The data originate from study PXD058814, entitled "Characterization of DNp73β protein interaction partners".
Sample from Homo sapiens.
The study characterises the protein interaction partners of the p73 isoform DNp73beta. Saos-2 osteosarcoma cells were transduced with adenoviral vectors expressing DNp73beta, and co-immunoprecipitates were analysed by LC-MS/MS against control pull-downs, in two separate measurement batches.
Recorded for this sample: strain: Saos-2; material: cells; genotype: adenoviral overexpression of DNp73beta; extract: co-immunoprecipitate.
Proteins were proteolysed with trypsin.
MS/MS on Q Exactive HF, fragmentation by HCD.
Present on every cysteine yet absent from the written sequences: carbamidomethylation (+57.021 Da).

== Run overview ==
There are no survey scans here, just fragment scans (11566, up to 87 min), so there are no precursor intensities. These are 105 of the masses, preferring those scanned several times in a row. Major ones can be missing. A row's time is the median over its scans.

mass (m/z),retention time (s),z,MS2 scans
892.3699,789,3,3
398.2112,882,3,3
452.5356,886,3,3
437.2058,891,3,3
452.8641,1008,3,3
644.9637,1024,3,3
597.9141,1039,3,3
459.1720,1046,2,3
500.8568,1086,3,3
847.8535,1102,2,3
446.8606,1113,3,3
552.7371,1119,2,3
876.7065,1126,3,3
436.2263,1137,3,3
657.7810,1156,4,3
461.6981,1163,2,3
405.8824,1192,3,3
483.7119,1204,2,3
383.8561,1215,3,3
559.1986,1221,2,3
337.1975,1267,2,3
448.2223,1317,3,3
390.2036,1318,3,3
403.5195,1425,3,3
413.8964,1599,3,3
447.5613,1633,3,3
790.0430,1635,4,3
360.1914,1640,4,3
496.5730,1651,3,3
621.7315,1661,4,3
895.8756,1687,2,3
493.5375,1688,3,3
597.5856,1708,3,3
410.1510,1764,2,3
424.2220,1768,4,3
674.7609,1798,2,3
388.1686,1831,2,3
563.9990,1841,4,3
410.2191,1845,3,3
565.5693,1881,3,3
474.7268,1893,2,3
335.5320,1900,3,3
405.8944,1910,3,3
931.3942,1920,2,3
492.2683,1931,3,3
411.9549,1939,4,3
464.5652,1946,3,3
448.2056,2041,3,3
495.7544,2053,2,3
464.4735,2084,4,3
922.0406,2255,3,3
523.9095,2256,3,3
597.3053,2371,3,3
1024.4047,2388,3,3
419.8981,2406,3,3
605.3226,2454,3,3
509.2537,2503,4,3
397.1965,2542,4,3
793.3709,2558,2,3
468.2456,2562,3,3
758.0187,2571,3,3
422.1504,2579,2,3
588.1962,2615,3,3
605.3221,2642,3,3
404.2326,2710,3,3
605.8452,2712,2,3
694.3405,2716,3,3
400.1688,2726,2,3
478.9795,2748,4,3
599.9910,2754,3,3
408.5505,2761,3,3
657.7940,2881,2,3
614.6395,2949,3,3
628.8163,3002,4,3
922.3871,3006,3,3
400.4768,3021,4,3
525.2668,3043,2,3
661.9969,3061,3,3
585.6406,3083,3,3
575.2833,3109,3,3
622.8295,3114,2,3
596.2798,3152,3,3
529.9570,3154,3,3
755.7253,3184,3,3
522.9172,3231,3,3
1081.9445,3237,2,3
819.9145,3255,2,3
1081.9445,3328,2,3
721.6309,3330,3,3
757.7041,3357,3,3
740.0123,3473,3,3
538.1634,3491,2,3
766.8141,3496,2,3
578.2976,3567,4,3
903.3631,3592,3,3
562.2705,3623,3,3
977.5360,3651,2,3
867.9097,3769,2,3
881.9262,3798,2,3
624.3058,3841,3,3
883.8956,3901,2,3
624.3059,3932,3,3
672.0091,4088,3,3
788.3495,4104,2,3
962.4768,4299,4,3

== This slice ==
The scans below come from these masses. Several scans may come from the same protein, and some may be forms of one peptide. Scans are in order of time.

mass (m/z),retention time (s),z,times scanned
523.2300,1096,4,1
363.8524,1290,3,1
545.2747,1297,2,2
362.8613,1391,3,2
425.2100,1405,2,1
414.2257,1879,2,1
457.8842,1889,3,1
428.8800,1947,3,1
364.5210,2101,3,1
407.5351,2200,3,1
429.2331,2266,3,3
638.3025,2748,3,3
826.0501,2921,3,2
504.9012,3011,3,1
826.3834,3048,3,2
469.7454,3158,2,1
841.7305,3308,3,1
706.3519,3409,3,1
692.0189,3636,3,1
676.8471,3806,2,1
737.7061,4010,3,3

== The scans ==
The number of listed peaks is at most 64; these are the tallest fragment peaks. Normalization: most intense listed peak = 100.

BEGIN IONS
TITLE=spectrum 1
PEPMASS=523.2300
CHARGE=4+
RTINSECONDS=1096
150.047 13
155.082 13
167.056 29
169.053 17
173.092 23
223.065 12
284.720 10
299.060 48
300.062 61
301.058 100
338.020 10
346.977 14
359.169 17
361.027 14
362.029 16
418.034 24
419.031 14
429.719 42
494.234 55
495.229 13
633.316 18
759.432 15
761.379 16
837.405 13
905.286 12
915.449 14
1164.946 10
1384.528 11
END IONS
Putative IDs: unknown

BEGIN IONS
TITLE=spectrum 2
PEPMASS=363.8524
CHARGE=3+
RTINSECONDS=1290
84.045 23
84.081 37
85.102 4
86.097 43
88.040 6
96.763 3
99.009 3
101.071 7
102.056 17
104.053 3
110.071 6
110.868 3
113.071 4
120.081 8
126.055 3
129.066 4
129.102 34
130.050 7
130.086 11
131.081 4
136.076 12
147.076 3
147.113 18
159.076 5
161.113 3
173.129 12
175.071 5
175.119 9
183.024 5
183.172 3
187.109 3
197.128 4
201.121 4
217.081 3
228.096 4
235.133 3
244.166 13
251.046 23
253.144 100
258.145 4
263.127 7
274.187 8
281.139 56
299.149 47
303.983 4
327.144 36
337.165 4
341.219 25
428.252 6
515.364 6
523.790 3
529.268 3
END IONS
Putative IDs: {"ASSLSESSPPK": "secure"}
From: LIM domain and actin-binding protein 1 (LIMA1, Q9UHB6)
Explained peaks:
84.05	immonium E-H2O
84.08	immonium K-NH3
86.10	immonium L/I
102.06	immonium E
129.10	y1-H2O
130.09	y1-NH3
131.08	a2
147.11	y1
159.08	b2
228.10	b3-H2O
244.17	y2
258.15	y5++
341.22	y3
428.25	y4

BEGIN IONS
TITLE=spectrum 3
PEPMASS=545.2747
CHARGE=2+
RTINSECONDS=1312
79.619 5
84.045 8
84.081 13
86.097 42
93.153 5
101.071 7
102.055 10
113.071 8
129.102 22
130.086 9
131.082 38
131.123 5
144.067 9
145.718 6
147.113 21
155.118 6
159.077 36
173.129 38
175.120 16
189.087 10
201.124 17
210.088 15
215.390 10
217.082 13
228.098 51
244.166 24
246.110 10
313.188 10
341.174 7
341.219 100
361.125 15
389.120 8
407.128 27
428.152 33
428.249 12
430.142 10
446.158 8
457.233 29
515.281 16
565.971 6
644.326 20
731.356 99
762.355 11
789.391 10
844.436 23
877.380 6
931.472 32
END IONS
The same neutral mass as scan 2, in a different charge state and at about the same time. The peaks in common include that scan's b2, y1, y2, y3 and y4.
Putative IDs: {"ASSLSESSPPK": "secure"}
From: LIM domain and actin-binding protein 1 (LIMA1, Q9UHB6)
Explained peaks:
84.05	immonium E-H2O
84.08	immonium K-NH3
86.10	immonium L/I
102.06	immonium E
129.10	y1-H2O
130.09	y1-NH3
131.08	a2
147.11	y1
159.08	b2
173.13	internal SL-CO
189.09	internal SE-CO
201.12	internal SL
217.08	internal SE
228.10	b3-H2O
244.17	y2
246.11	b3
341.22	y3
428.25	y4
457.23	y9-H2O++
515.28	y5
644.33	y6
731.36	y7
844.44	y8
931.47	y9

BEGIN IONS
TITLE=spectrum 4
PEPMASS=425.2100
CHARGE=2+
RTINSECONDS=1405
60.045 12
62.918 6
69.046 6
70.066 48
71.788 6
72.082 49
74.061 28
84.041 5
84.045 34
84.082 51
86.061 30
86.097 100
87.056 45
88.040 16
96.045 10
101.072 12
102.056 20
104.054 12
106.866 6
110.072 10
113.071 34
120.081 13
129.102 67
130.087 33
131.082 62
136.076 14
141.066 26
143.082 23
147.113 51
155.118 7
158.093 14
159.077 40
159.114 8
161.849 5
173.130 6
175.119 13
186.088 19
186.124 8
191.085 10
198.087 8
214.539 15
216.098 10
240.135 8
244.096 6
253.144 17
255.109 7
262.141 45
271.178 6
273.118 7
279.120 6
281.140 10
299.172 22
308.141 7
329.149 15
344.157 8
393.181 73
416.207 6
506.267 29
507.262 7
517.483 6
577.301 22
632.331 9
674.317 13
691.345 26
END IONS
Putative IDs: {"GTNAIMDK": "secure"}
From: Heterogeneous nuclear ribonucleoprotein U-like protein 1 (HNRNPUL1, Q9BUJ2)
Explained peaks:
74.06	immonium T
84.08	immonium K-NH3
86.10	immonium L/I
87.06	immonium N
88.04	immonium D
104.05	immonium M
129.10	y1-H2O
130.09	y1-NH3
131.08	a2
141.07	b2-H2O
147.11	y1
158.09	internal NA-CO
159.08	b2
186.09	internal NA
198.09	internal TN-H2O
216.10	internal TN
255.11	b3-H2O
262.14	y2
273.12	b3
299.17	internal NAI
344.16	b4
393.18	y3
416.21	p-H2O++
506.27	y4
577.30	y5
674.32	y6-NH3
691.35	y6

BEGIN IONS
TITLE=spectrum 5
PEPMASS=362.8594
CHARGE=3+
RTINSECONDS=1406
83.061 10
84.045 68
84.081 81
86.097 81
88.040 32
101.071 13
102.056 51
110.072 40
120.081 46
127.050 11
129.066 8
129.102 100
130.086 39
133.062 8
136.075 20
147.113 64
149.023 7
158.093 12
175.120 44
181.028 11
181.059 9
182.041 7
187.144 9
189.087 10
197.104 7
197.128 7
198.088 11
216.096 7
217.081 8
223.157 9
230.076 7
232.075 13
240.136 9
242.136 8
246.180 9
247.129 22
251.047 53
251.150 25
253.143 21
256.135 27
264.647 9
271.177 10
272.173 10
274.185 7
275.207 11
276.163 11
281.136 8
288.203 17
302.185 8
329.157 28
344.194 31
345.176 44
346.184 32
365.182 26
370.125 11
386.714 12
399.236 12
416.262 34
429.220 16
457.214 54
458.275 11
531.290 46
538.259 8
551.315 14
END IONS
Putative IDs: {"GRDQVDQLR": "probable"}
From: Cingulin (CGN, Q9P2M7)
Explained peaks:
84.05	immonium Q-NH3
86.10	immonium L/I
88.04	immonium D
101.07	immonium Q
158.09	y1-NH3
175.12	y1
197.10	b2-NH3
271.18	y2-NH3
288.20	y2
329.16	b3
399.24	y3-NH3
416.26	y3
429.22	a4
457.21	b4
531.29	y4

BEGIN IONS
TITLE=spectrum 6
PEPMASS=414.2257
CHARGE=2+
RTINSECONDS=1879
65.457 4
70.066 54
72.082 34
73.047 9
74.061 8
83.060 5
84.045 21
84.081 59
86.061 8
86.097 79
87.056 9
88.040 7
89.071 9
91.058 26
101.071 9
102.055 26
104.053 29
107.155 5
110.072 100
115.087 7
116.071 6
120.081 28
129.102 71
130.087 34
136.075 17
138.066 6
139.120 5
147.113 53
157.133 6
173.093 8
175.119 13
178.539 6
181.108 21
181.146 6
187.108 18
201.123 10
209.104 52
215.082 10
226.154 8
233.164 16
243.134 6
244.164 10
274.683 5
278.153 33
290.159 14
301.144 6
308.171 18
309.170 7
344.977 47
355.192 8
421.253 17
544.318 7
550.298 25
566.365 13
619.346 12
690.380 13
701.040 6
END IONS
Putative IDs: {"HAVLEMK": "secure"}
From: Heterogeneous nuclear ribonucleoprotein U-like protein 1 (HNRNPUL1, Q9BUJ2)
Explained peaks:
72.08	immonium V
84.05	immonium E-H2O
84.08	immonium K-NH3
86.10	immonium L/I
102.06	immonium E
104.05	immonium M
110.07	immonium H
129.10	y1-H2O
130.09	y1-NH3
147.11	y1
181.11	a2
209.10	b2
243.13	internal LE
278.15	y2
290.16	b3-H2O
308.17	b3
421.25	b4
550.30	b5
619.35	y5
690.38	y6

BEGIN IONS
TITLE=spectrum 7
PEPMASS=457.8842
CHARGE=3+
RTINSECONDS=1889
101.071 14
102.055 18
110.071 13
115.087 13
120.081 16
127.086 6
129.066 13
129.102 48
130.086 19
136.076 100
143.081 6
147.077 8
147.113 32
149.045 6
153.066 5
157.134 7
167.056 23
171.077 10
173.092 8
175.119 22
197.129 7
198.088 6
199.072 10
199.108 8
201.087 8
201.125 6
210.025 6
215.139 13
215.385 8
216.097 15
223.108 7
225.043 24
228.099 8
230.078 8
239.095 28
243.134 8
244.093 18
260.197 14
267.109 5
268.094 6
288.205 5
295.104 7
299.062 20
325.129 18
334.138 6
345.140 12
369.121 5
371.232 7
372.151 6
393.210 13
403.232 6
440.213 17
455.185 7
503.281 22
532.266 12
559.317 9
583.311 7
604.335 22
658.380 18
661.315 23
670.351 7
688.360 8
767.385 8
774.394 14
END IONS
Putative IDs: {"QSSSTNYTNELK": "secure"}
From: LIM domain and actin-binding protein 1 (LIMA1, Q9UHB6)
Explained peaks:
101.07	a1
102.06	immonium E
129.10	y1-H2O
130.09	y1-NH3
136.08	immonium Y
147.11	y1
198.09	b2-H2O
199.07	b2-NH3
216.10	b2
260.20	y2
345.14	internal TNE
371.23	y3-H2O
372.15	b4-H2O
503.28	y4
604.34	y5
767.39	y6

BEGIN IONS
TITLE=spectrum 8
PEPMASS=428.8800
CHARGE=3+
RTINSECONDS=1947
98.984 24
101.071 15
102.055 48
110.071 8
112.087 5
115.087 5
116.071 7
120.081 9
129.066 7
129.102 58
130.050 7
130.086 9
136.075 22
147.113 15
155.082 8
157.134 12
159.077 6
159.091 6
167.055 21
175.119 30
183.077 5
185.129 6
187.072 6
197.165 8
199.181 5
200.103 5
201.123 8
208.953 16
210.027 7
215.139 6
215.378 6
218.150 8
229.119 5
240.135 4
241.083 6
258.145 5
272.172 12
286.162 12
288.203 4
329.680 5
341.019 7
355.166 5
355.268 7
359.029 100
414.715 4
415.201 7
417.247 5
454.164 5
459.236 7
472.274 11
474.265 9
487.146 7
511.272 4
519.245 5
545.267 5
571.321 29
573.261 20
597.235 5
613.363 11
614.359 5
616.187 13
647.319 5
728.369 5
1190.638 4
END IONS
Putative IDs: {"QGGGGGGGSVPGIER": "probable"}
From: Heterogeneous nuclear ribonucleoprotein M (HNRNPM, P52272)
Explained peaks:
101.07	a1
102.06	immonium E
112.09	immonium R-NH3
175.12	y1
286.16	y5++
417.25	y3
454.16	b7-NH3
474.27	y4
571.32	y5
597.24	b9-H2O

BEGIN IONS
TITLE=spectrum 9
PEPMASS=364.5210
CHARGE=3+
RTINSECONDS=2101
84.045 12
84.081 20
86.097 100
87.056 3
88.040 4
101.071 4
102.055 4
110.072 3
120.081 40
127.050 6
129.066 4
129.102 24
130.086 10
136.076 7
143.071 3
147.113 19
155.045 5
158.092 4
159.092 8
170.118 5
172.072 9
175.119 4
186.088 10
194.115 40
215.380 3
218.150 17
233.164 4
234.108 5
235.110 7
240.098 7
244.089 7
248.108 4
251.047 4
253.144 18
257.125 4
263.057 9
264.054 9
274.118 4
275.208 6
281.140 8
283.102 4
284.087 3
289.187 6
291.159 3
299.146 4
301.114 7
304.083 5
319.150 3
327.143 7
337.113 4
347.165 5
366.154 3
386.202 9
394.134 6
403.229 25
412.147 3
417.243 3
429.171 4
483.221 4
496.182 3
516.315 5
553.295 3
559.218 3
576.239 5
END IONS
Putative IDs: {"GNEQFINAAK": "secure"}
From: Trypsin (P00761, Sus scrofa) (or a close relative), a common contaminant
Explained peaks:
84.05	immonium E-H2O
84.08	immonium K-NH3
86.10	immonium L/I
87.06	immonium N
101.07	immonium Q
102.06	immonium E
120.08	immonium F
129.10	y1-H2O
130.09	y1-NH3
147.11	y1
155.05	b2-NH3
158.09	internal NA-CO
172.07	b2
186.09	internal NA
218.15	y2
257.13	internal NAA
283.10	b3-H2O
284.09	b3-NH3
289.19	y3
301.11	b3
386.20	y4-NH3
403.23	y4
412.15	b4-NH3
429.17	b4
516.32	y5
559.22	b5-NH3
576.24	b5

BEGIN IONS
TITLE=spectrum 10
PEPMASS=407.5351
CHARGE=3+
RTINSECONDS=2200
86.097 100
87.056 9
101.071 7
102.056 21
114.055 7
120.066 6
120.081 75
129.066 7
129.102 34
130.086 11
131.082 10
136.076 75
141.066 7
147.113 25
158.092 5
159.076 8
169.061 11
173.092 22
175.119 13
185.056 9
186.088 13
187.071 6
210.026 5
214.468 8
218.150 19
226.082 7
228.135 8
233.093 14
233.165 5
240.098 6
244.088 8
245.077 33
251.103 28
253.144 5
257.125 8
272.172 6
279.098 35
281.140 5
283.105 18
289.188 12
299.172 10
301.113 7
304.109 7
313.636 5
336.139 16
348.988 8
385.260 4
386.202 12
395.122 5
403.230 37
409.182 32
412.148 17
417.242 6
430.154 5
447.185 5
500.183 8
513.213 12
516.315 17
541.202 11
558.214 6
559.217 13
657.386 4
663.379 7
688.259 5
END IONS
Relative to scan 9, this peptide measures about 129.04 Da heavier. The peaks in common include that scan's y1, y2, y3, y4 and y5. Shifted by that mass: that scan's b2 to 301.11 (b3 here), b3 to 430.15 (b4 here), b4 to 558.21 (b5 here).
Putative IDs: {"EGNEQFINAAK": "secure"}
From: Trypsin (P00761, Sus scrofa) (or a close relative), a common contaminant
Explained peaks:
86.10	immonium L/I
87.06	immonium N
101.07	immonium Q
102.06	a1
120.08	immonium F
129.10	y1-H2O
130.09	y1-NH3
147.11	y1
158.09	internal NA-CO
159.08	a2
169.06	b2-H2O
186.09	internal NA
187.07	b2
218.15	y2
228.14	internal IN
257.13	internal NAA
283.11	b3-H2O
289.19	y3
299.17	internal INA
301.11	b3
386.20	y4-NH3
403.23	y4
412.15	b4-H2O
430.15	b4
516.32	y5
558.21	b5
663.38	y6
688.26	b6-NH3

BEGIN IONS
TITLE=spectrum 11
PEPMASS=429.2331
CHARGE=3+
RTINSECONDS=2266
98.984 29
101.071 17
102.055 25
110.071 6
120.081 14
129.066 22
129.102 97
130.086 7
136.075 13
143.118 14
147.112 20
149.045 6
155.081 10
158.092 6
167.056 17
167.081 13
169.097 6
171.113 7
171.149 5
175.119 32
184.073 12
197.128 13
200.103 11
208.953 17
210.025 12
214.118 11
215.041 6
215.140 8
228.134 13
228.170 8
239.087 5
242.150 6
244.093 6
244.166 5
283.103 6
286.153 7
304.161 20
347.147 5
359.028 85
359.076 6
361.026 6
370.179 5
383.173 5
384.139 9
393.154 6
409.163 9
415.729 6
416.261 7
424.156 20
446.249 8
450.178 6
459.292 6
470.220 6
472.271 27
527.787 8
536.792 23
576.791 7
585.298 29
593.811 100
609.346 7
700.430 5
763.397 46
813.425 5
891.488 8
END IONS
Putative IDs: {"VNELREELQR": "secure"}
From: Heterogeneous nuclear ribonucleoprotein U-like protein 1 (HNRNPUL1, Q9BUJ2)
Explained peaks:
101.07	immonium Q
102.06	immonium E
158.09	y1-NH3
175.12	y1
214.12	b2
286.15	y2-NH3
415.73	y6++
416.26	y3
472.27	y7++
527.79	y8-H2O++
536.79	y8++
585.30	y9-NH3++
593.81	y9++
813.43	y6-NH3

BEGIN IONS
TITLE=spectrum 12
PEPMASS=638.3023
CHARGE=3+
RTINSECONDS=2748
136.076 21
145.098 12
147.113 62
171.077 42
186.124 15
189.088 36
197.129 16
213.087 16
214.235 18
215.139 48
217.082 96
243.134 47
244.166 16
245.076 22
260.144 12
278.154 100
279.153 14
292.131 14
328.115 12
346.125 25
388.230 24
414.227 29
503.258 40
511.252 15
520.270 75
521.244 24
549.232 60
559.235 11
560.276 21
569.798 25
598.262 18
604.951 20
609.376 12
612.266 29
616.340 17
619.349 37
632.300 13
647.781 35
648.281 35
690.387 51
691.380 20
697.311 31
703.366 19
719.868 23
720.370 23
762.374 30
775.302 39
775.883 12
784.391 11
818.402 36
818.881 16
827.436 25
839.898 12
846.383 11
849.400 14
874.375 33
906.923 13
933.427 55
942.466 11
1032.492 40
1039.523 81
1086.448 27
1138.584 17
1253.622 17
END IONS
Against scan 6, this peptide measures about 1085.45 Da heavier. Recurring here: that scan's y1, y2, y5 and y6.
Putative IDs: {"TDEEGKDVPDHAVLEMK": "secure"}
From: Heterogeneous nuclear ribonucleoprotein U-like protein 1 (HNRNPUL1, Q9BUJ2)
Explained peaks:
147.11	y1
186.12	internal GK
189.09	a2
197.13	internal VP
213.09	internal PD
215.14	internal LE-CO
217.08	b2
243.13	internal LE
245.08	internal DE
260.14	y2-H2O
278.15	y2
328.12	b3-H2O
346.13	b3
414.23	y7++
503.26	y4-NH3
511.25	y9-H2O++
520.27	y4
569.80	y10++
612.27	b11++
619.35	y5
632.30	p-H2O+++
647.78	b12++
648.28	b12++ iso1
690.39	y6
697.31	b13++
719.87	y13++
720.37	y13++ iso1
775.30	b7
775.88	y14-NH3++
784.39	y14++
827.44	y7
839.90	y15-H2O++
846.38	a8
874.38	b8
942.47	y8
1039.52	y9
1086.45	b10
1138.58	y10
1253.62	y11

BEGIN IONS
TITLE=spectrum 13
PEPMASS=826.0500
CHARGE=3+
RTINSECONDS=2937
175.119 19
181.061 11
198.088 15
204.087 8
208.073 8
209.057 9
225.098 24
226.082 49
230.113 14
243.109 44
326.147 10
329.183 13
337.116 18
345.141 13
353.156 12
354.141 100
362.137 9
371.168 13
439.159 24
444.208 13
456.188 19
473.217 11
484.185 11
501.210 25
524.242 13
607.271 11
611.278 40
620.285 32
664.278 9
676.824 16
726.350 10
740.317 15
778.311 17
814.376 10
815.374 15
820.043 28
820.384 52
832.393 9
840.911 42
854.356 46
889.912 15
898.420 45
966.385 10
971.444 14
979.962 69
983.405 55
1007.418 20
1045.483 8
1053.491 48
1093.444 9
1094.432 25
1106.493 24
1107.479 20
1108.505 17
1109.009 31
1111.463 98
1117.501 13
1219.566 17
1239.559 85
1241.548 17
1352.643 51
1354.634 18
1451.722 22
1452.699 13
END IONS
Putative IDs: {"QNQFYDTQVIKQENESGYER": "secure"}
From: Heterogeneous nuclear ribonucleoprotein U-like protein 1 (HNRNPUL1, Q9BUJ2)
Explained peaks:
175.12	y1
225.10	b2-H2O
226.08	b2-NH3
230.11	internal TQ
243.11	b2
329.18	internal TQV
345.14	internal DTQ
353.16	b3-H2O
354.14	b3-NH3
371.17	b3
444.21	internal DTQV
501.21	b4-NH3
524.24	y4
611.28	y5
620.29	y10++
664.28	b5-NH3
676.82	y11++
726.35	y12++
740.32	y6
778.31	b6-H2O
820.04	p-H2O+++
820.38	p-NH3+++
832.39	y14-NH3++
840.91	y14++
854.36	y7
889.91	y15-NH3++
898.42	y15++
966.39	y8-NH3
971.44	y16-NH3++
979.96	y16++
983.41	y8
1007.42	b8-H2O
1053.49	y17++
1093.44	y9-H2O
1094.43	y9-NH3
1106.49	b9-H2O
1107.48	b9-NH3
1108.51	y18-H2O++
1109.01	y18-NH3++
1111.46	y9
1117.50	y18++
1219.57	b10-H2O
1239.56	y10
1352.64	y11
1451.72	y12

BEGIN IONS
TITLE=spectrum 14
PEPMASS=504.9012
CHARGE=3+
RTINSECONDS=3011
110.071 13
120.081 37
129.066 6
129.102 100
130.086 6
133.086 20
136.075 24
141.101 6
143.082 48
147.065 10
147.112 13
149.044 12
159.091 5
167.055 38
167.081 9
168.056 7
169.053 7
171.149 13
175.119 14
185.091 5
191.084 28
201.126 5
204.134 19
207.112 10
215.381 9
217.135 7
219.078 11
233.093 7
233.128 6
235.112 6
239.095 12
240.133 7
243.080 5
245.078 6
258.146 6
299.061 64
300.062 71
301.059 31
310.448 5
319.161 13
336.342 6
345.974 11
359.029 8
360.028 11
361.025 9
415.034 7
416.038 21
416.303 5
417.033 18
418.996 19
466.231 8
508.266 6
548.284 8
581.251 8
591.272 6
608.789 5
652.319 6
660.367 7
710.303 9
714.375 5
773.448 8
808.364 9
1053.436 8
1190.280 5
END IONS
Putative IDs: {"SMIKEVDEDFDGK": "secure"}
From: EF-hand domain-containing protein D1 (EFHD1, Q9BUP0)
Explained peaks:
120.08	immonium F
129.10	y1-H2O
130.09	y1-NH3
147.11	y1
191.08	a2
204.13	y2
219.08	b2
319.16	y3
466.23	y4
581.25	y5
591.27	y10++
710.30	y6
1053.44	y9

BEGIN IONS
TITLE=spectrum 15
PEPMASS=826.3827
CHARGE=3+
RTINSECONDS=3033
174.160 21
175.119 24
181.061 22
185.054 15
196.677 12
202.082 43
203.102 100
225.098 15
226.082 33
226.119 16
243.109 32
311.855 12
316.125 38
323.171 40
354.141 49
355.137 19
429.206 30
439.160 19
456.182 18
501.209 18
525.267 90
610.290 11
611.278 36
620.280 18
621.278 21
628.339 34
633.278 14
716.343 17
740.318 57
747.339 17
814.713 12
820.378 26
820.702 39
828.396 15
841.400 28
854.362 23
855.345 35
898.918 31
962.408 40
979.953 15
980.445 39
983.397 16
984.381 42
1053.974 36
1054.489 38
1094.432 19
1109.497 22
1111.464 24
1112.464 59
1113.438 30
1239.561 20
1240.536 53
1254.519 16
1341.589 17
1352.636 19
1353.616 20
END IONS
Against scan 13, this peptide measures about 1.00 Da heavier. Shared peaks include scan 13's b2, y1, y5 and y6. Shifted by that mass: scan 13's y7 to 855.35, y8 to 984.38, y9 to 1112.46, y10 to 1240.54, y11 to 1353.62.
Putative IDs: {"QNQFYDTQVIKQEN(+0.98)ESGYER": "uncertain", "QNQFYDTQ(+0.98)VIKQENESGYER": "outside chance"}
Same sequence; the site is what is uncertain.
From: Heterogeneous nuclear ribonucleoprotein U-like protein 1 (HNRNPUL1, Q9BUJ2)
Explained peaks, taking the likeliest candidate:
175.12	y1
225.10	b2-H2O
226.08	b2-NH3
243.11	b2
354.14	b3-NH3
501.21	b4-NH3
611.28	y5
740.32	y6
820.38	p-H2O+++
820.70	p-NH3+++
841.40	y14++
855.35	y7
898.92	y15++
980.45	y16++
984.38	y8
1053.97	y17++
1094.43	y9-H2O
1109.50	y18-NH3++
1112.46	y9
1240.54	y10
1353.62	y11

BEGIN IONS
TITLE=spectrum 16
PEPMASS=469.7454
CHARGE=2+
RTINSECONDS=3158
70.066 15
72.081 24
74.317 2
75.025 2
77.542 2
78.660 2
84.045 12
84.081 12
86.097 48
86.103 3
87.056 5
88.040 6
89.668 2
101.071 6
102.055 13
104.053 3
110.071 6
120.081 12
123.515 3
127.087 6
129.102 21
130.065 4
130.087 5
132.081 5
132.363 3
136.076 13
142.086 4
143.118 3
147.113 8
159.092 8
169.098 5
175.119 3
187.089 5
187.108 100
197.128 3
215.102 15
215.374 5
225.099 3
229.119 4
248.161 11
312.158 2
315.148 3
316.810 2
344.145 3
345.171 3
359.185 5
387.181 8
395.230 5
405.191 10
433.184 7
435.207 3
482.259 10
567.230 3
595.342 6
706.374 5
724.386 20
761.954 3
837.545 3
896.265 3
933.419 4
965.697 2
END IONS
Putative IDs: {"DVELSFTK": "secure"}
From: Heterogeneous nuclear ribonucleoprotein U-like protein 1 (HNRNPUL1, Q9BUJ2)
Explained peaks:
72.08	immonium V
84.05	immonium E-H2O
84.08	immonium K-NH3
86.10	immonium L/I
88.04	a1
102.06	immonium E
120.08	immonium F
129.10	y1-H2O
130.09	y1-NH3
147.11	y1
187.11	a2
215.10	b2
229.12	internal VE
248.16	y2
344.15	b3
395.23	y3
482.26	y4
595.34	y5
706.37	y6-H2O
724.39	y6

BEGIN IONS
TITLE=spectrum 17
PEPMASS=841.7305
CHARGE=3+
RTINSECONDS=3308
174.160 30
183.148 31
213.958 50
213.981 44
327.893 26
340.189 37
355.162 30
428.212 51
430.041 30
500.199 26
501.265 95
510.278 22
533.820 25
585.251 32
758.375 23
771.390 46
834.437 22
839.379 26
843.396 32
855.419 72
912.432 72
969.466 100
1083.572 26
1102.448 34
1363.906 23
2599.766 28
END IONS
Putative IDs: {"VETGSEPGDTEPLELGGPGAEPEQK": "probable"}
From: Hypoxia up-regulated protein 1 (HYOU1, Q9Y4L1)
Explained peaks:
355.16	internal PEQ
428.21	y8++
500.20	internal PGDTE
501.27	y4
585.25	b6-H2O
758.38	y7
855.42	y8
912.43	y9
969.47	y10
1102.45	b11

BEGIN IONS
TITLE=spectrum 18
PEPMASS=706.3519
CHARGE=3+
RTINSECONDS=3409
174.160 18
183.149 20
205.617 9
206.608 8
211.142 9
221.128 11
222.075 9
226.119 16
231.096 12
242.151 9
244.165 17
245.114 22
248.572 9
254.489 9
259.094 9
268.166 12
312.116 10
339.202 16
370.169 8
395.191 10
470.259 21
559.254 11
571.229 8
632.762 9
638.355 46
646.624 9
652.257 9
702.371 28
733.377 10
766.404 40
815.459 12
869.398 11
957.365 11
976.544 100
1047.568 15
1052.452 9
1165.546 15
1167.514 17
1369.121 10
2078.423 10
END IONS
Putative IDs: {"EEAEESGPQLAPLGAPAPEPK": "probable"}
From: EF-hand domain-containing protein D1 (EFHD1, Q9BUP0)
Explained peaks:
183.15	internal PL-CO
211.14	internal PL
226.12	internal PQ
231.10	a2
242.15	internal QL
244.17	y2
259.09	b2
268.17	internal PLG
312.12	b3-H2O
339.20	internal PQL
370.17	internal SGPQ
395.19	internal PAPE
470.26	y4
638.36	y6
766.40	y8
957.37	b9
976.54	y10
1047.57	y11
1052.45	b10-H2O

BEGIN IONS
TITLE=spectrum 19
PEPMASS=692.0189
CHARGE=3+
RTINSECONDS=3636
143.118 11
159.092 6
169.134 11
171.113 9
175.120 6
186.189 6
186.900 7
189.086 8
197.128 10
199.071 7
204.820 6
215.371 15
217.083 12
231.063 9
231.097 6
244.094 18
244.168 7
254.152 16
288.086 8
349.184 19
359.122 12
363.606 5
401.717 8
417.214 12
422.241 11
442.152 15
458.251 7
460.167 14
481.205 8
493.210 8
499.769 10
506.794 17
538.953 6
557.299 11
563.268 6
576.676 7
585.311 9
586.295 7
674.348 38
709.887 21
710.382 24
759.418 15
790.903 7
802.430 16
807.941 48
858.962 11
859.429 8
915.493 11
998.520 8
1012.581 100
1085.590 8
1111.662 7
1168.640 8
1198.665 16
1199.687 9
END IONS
Putative IDs: {"AGDDTPVGYSVPIKPLDSSR": "secure"}
From: Zinc finger transcription factor Trps1 (TRPS1, Q9UHF7)
Explained peaks:
169.13	internal PV-CO
175.12	y1
189.09	internal DT-CO
197.13	internal PV
199.07	internal DT-H2O
217.08	internal DT
231.06	internal DD
244.09	b3
254.15	internal PVG
349.18	y3
359.12	b4
401.72	y7++
417.21	internal PVGY
442.15	b5-H2O
460.17	b5
506.79	y9++
674.35	y6
709.89	y13++
710.38	y13++ iso1
759.42	y14++
802.43	y7
807.94	y15++
1012.58	y9
1111.66	y10
1198.67	y11

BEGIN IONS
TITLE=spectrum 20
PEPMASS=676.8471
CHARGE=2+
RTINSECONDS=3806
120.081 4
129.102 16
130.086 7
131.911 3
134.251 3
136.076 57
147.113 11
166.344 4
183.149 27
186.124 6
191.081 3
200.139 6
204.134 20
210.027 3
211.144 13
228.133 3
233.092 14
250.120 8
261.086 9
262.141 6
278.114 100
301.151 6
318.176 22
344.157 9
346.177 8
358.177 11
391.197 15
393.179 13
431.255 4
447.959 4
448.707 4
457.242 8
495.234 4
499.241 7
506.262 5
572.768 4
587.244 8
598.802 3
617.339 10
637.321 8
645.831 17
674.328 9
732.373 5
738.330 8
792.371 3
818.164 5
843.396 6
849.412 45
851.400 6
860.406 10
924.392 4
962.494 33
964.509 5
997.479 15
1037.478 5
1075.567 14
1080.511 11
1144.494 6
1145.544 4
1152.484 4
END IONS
Compared with scan 4, this peptide measures about 503.27 Da heavier. Recurring here: that scan's y1, y2, y3 and y4.
Putative IDs: {"YNILGTNAIMDK": "secure"}
From: Heterogeneous nuclear ribonucleoprotein U-like protein 1 (HNRNPUL1, Q9BUJ2)
Explained peaks:
129.10	y1-H2O
130.09	y1-NH3
136.08	immonium Y
147.11	y1
200.14	internal NI-CO
228.13	internal NI
250.12	a2
261.09	b2-NH3
262.14	y2
278.11	b2
344.16	internal GTNA
346.18	y6++
391.20	b3
393.18	y3
506.26	y4
849.41	y8
962.49	y9
1075.57	y10

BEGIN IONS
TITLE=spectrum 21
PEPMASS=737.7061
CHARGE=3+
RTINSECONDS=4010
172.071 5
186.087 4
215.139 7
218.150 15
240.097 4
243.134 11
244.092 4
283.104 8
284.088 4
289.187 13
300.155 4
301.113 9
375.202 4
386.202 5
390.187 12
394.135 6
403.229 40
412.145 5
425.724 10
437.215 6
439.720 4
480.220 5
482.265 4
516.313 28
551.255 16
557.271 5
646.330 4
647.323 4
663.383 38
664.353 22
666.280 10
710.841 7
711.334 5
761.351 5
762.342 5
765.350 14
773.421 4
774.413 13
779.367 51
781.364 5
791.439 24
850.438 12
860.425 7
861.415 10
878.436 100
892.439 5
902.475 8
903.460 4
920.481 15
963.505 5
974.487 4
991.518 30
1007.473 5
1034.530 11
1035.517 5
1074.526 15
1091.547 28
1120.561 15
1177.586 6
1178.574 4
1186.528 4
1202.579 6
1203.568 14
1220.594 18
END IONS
Relative to scan 10, this peptide measures about 990.51 Da heavier. Recurring here: that scan's y2, y3, y4, y5 and y6. Moved by the same mass: that scan's b2 to 1177.59 (b11 here).
Putative IDs: {"LGEHNIDVLEGNEQFINAAK": "secure"}
From: Trypsin (P00761, Sus scrofa), a common contaminant
Explained peaks:
172.07	internal GN
186.09	internal NA
215.14	internal LE-CO
218.15	y2
243.13	internal LE
244.09	internal NE
283.10	internal EGN-H2O
289.19	y3
300.16	b3
301.11	internal EGN
375.20	internal FIN
386.20	y4-NH3
390.19	b7++
403.23	y4
437.22	b4
439.72	b8++
480.22	internal HNID
516.31	y5
551.26	b5
663.38	y6
710.84	b13++
761.35	b7-H2O
762.34	b7-NH3
774.41	y7-NH3
779.37	b7
791.44	y7
850.44	a8
860.43	b8-H2O
861.42	b8-NH3
878.44	b8
902.48	y8-H2O
903.46	y8-NH3
920.48	y8
974.49	b9-NH3
991.52	b9
1034.53	y9
1074.53	y10-NH3
1091.55	y10
1120.56	b10
1177.59	b11
1202.58	y11-H2O
1203.57	y11-NH3
1220.59	y11

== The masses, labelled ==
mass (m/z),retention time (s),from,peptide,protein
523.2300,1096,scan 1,no label,-
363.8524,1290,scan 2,ASSLSESSPPK,LIMA1
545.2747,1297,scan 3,ASSLSESSPPK,LIMA1
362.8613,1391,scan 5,GRDQVDQLR,CGN
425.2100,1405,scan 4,GTNAIMDK,HNRNPUL1
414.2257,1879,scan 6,HAVLEMK,HNRNPUL1
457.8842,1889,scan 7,QSSSTNYTNELK,LIMA1
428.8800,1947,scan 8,QGGGGGGGSVPGIER,HNRNPM
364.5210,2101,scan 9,GNEQFINAAK,"Trypsin (P00761) of Sus scrofa (or a close relative), a contaminant"
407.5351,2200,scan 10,EGNEQFINAAK,"Trypsin (P00761) of Sus scrofa (or a close relative), a contaminant"
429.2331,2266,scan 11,VNELREELQR,HNRNPUL1
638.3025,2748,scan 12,TDEEGKDVPDHAVLEMK,HNRNPUL1
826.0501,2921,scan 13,QNQFYDTQVIKQENESGYER,HNRNPUL1
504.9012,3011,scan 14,SMIKEVDEDFDGK,EFHD1
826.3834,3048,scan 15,QNQFYDTQVIKQEN(+0.98)ESGYER (site uncertain),HNRNPUL1
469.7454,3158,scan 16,DVELSFTK,HNRNPUL1
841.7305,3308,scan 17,VETGSEPGDTEPLELGGPGAEPEQK,HYOU1
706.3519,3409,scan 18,EEAEESGPQLAPLGAPAPEPK,EFHD1
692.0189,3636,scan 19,AGDDTPVGYSVPIKPLDSSR,TRPS1
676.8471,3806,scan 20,YNILGTNAIMDK,HNRNPUL1
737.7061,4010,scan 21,LGEHNIDVLEGNEQFINAAK,"Trypsin (P00761) of Sus scrofa, a contaminant"

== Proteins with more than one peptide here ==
- Scans 2, 3 and 7: 2 peptides of LIM domain and actin-binding protein 1 (LIMA1, Q9UHB6). These scans cover residues 281-292 and 367-377 of its 759 residues.
- Scans 4, 6, 11, 12, 13, 15, 16 and 20: 7 peptides of Heterogeneous nuclear ribonucleoprotein U-like protein 1 (HNRNPUL1, Q9BUJ2). These scans cover residues 8-17, 107-126, 340-347, 450-461 and 546-562 of its 856 residues.
- Scans 9, 10 and 21: 3 peptides of Trypsin (P00761, Sus scrofa), a common contaminant. These scans cover residues 58-77 of its 231 residues. 2 of the peptides could also come from a close relative.
- Scans 14 and 18: 2 peptides of EF-hand domain-containing protein D1 (EFHD1, Q9BUP0). These scans cover residues 17-37 and 133-145 of its 239 residues.